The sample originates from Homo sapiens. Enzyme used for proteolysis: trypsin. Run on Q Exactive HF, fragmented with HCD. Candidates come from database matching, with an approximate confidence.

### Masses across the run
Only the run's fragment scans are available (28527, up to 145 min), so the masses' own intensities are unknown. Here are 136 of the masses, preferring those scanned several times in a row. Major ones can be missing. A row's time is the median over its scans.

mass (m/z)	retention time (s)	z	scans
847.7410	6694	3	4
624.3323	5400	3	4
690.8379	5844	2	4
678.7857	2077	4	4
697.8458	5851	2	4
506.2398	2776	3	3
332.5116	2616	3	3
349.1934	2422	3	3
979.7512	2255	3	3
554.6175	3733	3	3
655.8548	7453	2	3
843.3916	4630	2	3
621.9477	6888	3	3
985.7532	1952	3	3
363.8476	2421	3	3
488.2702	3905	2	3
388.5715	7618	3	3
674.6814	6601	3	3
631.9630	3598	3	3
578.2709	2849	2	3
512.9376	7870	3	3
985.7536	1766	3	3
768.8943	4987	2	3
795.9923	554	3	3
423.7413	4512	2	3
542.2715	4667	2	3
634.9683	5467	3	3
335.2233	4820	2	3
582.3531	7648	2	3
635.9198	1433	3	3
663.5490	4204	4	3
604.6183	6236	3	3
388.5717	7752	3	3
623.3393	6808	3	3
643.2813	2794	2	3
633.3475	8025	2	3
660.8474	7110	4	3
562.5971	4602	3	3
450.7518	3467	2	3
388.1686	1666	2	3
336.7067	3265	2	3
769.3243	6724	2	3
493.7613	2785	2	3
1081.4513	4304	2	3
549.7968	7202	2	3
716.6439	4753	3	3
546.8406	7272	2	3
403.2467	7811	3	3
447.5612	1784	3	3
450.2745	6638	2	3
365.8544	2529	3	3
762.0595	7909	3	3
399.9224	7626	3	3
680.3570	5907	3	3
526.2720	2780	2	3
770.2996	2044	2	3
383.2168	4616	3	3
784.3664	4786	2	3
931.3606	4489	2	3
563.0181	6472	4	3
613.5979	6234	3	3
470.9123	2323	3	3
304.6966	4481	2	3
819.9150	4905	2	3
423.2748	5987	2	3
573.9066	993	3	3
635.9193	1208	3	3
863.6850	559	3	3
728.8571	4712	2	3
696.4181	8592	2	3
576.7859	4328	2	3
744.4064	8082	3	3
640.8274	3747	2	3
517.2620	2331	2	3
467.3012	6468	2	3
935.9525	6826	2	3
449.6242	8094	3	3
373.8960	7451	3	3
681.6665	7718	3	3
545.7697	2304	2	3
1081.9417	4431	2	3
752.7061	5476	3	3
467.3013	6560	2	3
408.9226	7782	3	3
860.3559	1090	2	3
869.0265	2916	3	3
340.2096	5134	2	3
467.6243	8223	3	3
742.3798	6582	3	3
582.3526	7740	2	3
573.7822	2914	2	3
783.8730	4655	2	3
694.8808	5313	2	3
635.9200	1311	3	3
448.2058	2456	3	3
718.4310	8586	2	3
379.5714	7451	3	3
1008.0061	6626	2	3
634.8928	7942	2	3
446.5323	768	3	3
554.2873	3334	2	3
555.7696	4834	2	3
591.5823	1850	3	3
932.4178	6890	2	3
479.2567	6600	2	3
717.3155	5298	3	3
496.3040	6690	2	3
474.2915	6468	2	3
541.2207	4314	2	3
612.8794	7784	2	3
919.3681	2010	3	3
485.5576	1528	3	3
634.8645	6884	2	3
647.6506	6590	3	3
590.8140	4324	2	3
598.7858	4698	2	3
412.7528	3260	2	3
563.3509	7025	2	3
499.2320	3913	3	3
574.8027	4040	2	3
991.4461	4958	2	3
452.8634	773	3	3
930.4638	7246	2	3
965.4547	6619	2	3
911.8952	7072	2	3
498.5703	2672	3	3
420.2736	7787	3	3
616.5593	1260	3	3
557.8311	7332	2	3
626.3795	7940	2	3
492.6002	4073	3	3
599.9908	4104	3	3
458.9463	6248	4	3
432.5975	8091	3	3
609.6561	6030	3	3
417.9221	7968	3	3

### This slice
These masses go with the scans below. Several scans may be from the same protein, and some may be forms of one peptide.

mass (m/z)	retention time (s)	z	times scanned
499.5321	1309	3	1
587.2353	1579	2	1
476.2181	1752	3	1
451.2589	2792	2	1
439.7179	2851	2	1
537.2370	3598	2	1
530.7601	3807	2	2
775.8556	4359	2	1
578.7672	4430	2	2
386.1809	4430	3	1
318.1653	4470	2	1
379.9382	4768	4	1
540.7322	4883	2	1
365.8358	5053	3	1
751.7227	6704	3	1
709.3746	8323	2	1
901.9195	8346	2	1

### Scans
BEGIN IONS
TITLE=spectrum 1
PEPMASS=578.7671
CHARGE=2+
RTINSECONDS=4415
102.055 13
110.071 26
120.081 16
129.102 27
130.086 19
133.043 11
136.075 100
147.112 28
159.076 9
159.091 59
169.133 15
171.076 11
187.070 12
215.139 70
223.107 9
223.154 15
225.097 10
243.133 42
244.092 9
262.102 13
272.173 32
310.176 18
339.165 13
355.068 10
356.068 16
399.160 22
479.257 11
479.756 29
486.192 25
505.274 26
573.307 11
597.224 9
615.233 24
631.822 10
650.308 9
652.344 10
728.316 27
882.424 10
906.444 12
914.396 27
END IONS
Explained peaks: 262.102: y2 +QD | 399.160: y3 +H | 486.192: y4 +S | 615.233: y5 +E | 728.316: y6 +L | 914.396: y7 +W | 243.133: b2 +IE | 244.092: y2-H2O | 597.224: y5-H2O | 215.139: a2 | 225.097: internal SH | 102.055: immonium E | 110.071: immonium H | 159.091: immonium W
Rank 1: IEWLESHQD
ID confidence: very strong

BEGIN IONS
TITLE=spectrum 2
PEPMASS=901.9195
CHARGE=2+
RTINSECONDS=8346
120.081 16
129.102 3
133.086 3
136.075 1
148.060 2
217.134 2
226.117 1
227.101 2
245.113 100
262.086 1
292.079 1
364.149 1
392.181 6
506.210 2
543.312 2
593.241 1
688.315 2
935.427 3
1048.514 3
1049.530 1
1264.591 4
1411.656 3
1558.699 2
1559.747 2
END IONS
Explained peaks: 148.060: y1 +E | 245.113: y2 +P | 392.181: y3 +F | 543.312: b5 | 935.427: b8 +TC[Carbamidomethyl]M | 1048.514: b9 +I | 1264.591: b11 +TD | 1411.656: b12 +F | 226.117: b2-H2O | 227.101: b2-NH3 | 262.086: internal TC[Carbamidomethyl] | 292.079: internal C[Carbamidomethyl]M | 364.149: internal TDF | 506.210: internal LTC[Carbamidomethyl]M | 120.081: immonium F
Rank 1: DKVSLTC[Carbamidomethyl]MITDFFPE
ID confidence: very strong

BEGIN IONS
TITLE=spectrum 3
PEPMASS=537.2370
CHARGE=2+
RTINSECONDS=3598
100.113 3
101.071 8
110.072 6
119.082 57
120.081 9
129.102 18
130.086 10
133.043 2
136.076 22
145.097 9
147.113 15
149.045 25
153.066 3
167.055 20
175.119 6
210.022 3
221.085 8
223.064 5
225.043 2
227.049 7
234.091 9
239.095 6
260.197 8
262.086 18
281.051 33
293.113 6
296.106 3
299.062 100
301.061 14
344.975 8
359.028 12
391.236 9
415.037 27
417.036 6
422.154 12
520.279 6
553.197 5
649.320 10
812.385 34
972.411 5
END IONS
Explained peaks: 147.113: y1 +K | 260.197: y2 +L | 391.236: y3 +M | 520.279: y4 +E | 649.320: y5 +E | 812.385: y6 +Y | 972.411: y7 +C[Carbamidomethyl] | 262.086: b2 +TC[Carbamidomethyl] | 129.102: y1-H2O | 130.086: y1-NH3 | 234.091: a2 | 422.154: internal YEE | 553.197: internal YEEM | 133.043: immonium C(cam) | 136.076: immonium Y
Rank 1: TC[Carbamidomethyl]YEEMLK
ID confidence: very strong

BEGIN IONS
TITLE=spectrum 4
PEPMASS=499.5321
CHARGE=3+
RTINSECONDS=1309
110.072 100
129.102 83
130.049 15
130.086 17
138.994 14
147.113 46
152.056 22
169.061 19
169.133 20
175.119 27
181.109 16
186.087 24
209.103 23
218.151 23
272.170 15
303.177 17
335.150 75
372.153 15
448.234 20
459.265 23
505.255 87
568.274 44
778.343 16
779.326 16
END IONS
Explained peaks: 175.119: y1 +R | 335.150: y2 +C[Carbamidomethyl] | 448.234: y3 +I | 505.255: y4 +G | 779.326: y6 +NC[Carbamidomethyl] | 110.072: immonium H
Rank 1: QYHC[Carbamidomethyl]ENC[Carbamidomethyl]GIC[Carbamidomethyl]R
ID confidence: strong

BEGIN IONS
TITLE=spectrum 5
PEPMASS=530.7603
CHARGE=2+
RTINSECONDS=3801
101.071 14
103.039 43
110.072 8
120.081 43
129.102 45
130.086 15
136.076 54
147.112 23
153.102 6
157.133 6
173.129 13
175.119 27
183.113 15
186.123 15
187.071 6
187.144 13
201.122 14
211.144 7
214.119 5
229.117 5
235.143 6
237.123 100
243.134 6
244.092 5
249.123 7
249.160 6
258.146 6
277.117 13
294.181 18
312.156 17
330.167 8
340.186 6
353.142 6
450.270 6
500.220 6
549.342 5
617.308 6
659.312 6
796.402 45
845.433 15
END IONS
Explained peaks: 147.112: y1 +K | 294.181: y2 +F | 450.270: y4 +GV | 549.342: y5 +V | 796.402: y7 +SC[Carbamidomethyl] | 129.102: y1-H2O | 130.086: y1-NH3 | 237.123: a2 | 120.081: immonium F | 136.076: immonium Y
Rank 1: TYSC[Carbamidomethyl]VGVFK
ID confidence: very strong

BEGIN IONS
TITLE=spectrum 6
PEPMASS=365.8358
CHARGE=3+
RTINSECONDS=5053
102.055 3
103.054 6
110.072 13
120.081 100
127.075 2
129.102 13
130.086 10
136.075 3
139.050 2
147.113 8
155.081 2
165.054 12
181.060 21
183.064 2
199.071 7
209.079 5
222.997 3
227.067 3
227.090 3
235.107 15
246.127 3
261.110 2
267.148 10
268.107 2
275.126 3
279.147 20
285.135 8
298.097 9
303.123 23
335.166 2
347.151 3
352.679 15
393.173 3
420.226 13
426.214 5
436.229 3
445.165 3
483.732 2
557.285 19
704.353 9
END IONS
Explained peaks: 147.113: y1 +K | 420.226: y3 +C[Carbamidomethyl]L | 557.285: y4 +H | 279.147: y4^2 | 704.353: y5 +F | 352.679: y5^2 | 426.214: y6^2 +F | 483.732: y7^2 +D | 129.102: y1-H2O | 130.086: y1-NH3 | 227.067: b2-H2O | 102.055: a1 | 285.135: internal FH | 298.097: internal HC[Carbamidomethyl] | 445.165: internal FHC[Carbamidomethyl] | 110.072: immonium H | 120.081: immonium F
Rank 1: EDFFHC[Carbamidomethyl]LK
ID confidence: very strong

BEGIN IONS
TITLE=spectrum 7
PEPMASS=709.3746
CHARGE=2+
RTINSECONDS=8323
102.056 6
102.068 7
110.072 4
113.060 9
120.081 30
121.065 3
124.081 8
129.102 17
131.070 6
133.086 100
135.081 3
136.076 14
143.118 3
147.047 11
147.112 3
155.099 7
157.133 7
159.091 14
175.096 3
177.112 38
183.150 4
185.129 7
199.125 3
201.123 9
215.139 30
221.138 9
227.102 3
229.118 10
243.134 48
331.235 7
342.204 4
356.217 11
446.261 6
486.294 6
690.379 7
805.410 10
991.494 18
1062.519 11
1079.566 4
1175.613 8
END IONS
Explained peaks: 147.112: y1 +K | 331.235: y3 +LA | 446.261: y4 +D | 690.379: y6 +ML | 805.410: y7 +D | 991.494: y8 +W | 1062.519: y9 +A | 1175.613: y10 +L | 243.134: b2 +LE | 356.217: b3 +L | 129.102: y1-H2O | 201.123: y2-NH3 | 215.139: a2 | 342.204: internal LDL | 102.056: immonium E | 159.091: immonium W
Rank 1: LELAWDMLDLAK
ID confidence: very strong

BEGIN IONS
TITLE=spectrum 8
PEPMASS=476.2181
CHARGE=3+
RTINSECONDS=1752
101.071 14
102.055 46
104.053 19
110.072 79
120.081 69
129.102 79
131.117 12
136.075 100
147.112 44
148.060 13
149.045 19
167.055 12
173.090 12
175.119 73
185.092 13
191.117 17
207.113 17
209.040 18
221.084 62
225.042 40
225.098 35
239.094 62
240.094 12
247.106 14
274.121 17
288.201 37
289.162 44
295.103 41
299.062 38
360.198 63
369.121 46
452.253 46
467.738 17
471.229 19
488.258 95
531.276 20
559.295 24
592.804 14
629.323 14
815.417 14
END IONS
Explained peaks: 175.119: y1 +R | 289.162: y3 +GG | 360.198: y4 +A | 488.258: y5 +Q | 559.295: y6 +A | 274.121: b2 +IC[Carbamidomethyl] | 471.229: y5-NH3 | 101.071: immonium Q | 102.055: immonium E | 136.075: immonium Y
Rank 1: IC[Carbamidomethyl]ESYNTAQAGGR
ID confidence: very strong

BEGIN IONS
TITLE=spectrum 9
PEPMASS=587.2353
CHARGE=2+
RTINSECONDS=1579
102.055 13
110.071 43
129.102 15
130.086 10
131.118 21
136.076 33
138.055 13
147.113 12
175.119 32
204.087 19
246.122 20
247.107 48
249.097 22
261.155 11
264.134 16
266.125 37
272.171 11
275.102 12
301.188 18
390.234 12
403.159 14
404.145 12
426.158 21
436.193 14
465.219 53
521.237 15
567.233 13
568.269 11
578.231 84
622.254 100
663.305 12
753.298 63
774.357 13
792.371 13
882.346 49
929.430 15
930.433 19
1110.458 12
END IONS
Explained peaks: 175.119: y1 +R | 436.193: y3 +C[Carbamidomethyl]T | 622.254: y5 +GE | 753.298: y6 +M | 882.346: y7 +E | 275.102: b2-NH3 | 403.159: b3-H2O | 404.145: b3-NH3 | 264.134: a2 | 578.231: parent-H2O^2 | 102.055: immonium E | 136.076: immonium Y
Rank 1: QYEMGEC[Carbamidomethyl]TR
ID confidence: strong

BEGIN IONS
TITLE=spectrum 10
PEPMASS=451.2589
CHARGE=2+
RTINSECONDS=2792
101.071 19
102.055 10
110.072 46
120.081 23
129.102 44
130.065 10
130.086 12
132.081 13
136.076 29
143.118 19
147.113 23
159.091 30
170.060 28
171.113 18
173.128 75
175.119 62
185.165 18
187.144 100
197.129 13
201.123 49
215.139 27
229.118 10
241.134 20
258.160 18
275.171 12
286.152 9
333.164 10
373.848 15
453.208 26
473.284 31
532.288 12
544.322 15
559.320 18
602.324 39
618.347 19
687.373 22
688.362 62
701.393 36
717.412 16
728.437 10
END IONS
Explained peaks: none made
Rank 1: unknown

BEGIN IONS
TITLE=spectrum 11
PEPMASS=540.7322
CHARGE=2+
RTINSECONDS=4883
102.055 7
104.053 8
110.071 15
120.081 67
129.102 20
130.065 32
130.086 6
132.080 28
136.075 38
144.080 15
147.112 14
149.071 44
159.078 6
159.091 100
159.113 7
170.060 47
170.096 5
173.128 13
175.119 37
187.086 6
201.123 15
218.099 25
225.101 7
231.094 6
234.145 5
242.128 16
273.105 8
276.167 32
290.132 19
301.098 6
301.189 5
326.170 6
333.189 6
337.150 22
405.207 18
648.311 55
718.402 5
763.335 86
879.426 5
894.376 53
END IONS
Explained peaks: 175.119: y1 +R | 276.167: y2 +T | 405.207: y3 +E | 648.311: y5 +GW | 763.335: y6 +D | 894.376: y7 +M | 290.132: a2 | 102.055: immonium E | 104.053: immonium M | 159.091: immonium W
Rank 1: WMDGWETR
ID confidence: very strong

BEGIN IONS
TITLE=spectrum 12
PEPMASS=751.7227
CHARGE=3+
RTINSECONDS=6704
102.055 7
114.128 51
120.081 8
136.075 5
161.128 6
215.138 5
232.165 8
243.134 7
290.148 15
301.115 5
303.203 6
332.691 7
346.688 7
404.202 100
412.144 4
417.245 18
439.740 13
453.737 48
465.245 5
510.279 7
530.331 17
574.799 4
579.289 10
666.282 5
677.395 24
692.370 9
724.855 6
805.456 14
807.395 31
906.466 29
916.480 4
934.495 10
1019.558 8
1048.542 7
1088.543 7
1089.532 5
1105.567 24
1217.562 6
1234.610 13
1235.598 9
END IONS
Explained peaks: none made
Rank 1: none found

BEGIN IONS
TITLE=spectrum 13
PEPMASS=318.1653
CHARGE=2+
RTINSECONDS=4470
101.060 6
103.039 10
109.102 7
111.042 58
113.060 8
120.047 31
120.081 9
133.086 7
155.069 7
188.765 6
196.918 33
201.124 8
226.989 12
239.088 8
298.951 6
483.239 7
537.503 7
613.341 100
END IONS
Explained peaks: none made
Rank 1: unassigned

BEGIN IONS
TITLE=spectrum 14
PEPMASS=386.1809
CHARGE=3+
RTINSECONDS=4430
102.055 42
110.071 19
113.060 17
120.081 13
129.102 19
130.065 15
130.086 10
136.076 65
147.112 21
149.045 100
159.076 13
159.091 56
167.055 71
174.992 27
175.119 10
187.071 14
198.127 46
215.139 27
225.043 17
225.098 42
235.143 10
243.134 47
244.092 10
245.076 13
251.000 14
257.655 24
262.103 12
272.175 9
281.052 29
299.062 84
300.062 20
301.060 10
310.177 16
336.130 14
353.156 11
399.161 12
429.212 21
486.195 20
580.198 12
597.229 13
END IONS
The same neutral mass as scan 1, at another charge and at about the same time. Shared peaks include scan 1's b2, y2, y3 and y4.
Explained peaks: 262.103: y2 +QD | 399.161: y3 +H | 486.195: y4 +S | 243.134: b2 +IE | 429.212: b3 +W | 244.092: y2-H2O | 245.076: y2-NH3 | 597.229: y5-H2O | 215.139: a2 | 353.156: internal SHQ | 102.055: immonium E | 110.071: immonium H | 159.091: immonium W
Rank 1: IEWLESHQD
ID confidence: very strong

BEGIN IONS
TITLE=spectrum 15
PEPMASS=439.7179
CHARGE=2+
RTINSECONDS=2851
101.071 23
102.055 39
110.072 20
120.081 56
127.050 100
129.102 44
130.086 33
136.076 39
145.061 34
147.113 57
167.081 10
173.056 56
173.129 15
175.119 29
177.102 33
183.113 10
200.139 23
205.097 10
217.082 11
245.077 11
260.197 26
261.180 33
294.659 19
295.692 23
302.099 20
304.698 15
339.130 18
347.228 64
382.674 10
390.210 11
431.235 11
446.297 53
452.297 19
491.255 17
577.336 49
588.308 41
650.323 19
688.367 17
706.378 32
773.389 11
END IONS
Explained peaks: 147.113: y1 +K | 260.197: y2 +L | 347.228: y3 +S | 446.297: y4 +V | 577.336: y5 +M | 706.378: y6 +E | 173.056: b2 +GD | 302.099: b3 +E | 129.102: y1-H2O | 130.086: y1-NH3 | 688.367: y6-H2O | 145.061: a2 | 431.235: internal MVSL | 102.055: immonium E
Rank 1: GDEMVSLK
ID confidence: very strong

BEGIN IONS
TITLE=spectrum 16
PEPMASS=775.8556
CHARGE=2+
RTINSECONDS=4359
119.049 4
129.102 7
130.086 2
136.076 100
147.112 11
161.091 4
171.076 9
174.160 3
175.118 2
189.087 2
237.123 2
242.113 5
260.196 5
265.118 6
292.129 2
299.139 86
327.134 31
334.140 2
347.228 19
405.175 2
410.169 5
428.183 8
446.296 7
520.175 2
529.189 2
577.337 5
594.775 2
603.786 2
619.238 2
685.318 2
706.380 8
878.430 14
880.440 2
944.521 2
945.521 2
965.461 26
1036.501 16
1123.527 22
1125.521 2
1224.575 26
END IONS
Against scan 15, this peptide measures about 672.28 Da heavier. The peaks in common include that scan's y1, y2, y3, y4, y5 and y6.
Explained peaks: 147.112: y1 +K | 260.196: y2 +L | 347.228: y3 +S | 446.296: y4 +V | 577.337: y5 +M | 706.380: y6 +E | 878.430: y8 +GD | 965.461: y9 +S | 1036.501: y10 +A | 1123.527: y11 +S | 1224.575: y12 +T | 327.134: b2 +YY | 428.183: b3 +T | 129.102: y1-H2O | 130.086: y1-NH3 | 603.786: y12-H2O^2 | 685.318: y13-H2O^2 | 410.169: b3-H2O | 299.139: a2 | 161.091: internal TS-CO | 171.076: internal TS-H2O | 189.087: internal TS | 237.123: internal YT-CO | 265.118: internal YT | 136.076: immonium Y
Rank 1: YYTSASGDEMVSLK
ID confidence: very strong

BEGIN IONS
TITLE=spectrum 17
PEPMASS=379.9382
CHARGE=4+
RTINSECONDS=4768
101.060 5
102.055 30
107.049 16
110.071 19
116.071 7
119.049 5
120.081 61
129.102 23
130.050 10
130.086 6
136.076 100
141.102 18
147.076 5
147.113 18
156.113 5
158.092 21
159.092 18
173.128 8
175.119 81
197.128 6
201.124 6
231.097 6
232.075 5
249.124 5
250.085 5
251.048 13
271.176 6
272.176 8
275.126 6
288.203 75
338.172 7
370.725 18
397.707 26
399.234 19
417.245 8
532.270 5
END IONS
Explained peaks: none made
Rank 1: no confident match

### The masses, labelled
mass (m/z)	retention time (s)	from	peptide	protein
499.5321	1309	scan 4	QYHC[Carbamidomethyl]ENC[Carbamidomethyl]GIC[Carbamidomethyl]R	RCHY1
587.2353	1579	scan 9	QYEMGEC[Carbamidomethyl]TR	U2AF1 (or a close relative)
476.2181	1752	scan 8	IC[Carbamidomethyl]ESYNTAQAGGR	RCHY1
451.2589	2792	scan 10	unknown	-
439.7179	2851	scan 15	GDEMVSLK	HSP90AA1
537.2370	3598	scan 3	TC[Carbamidomethyl]YEEMLK	RCHY1
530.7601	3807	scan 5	TYSC[Carbamidomethyl]VGVFK	HSPA5
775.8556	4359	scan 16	YYTSASGDEMVSLK	HSP90AA1
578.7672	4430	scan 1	IEWLESHQD	HSPA5
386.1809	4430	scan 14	IEWLESHQD	HSPA5
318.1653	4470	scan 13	unknown	-
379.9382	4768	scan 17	unknown	-
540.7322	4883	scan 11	WMDGWETR	-
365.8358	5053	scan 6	EDFFHC[Carbamidomethyl]LK	RCHY1
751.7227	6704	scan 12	unknown	-
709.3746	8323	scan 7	LELAWDMLDLAK	NASP
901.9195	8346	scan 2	DKVSLTC[Carbamidomethyl]MITDFFPE	-

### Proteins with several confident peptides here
- Scans 1, 5 and 14: 2 peptides of Endoplasmic reticulum chaperone BiP (HSPA5, P11021). These scans cover residues 38-46 and 602-610 of its 654 residues.
- Scans 3, 4, 6 and 8: 4 peptides of RING finger and CHY zinc finger domain-containing protein 1 (RCHY1, Q96PM5). These scans cover residues 99-109, 114-121, 171-178 and 242-254 of its 261 residues.
- Scans 15 and 16: 2 peptides of Heat shock protein HSP 90-alpha (HSP90AA1, P07900). These scans cover residues 465-478 of its 732 residues.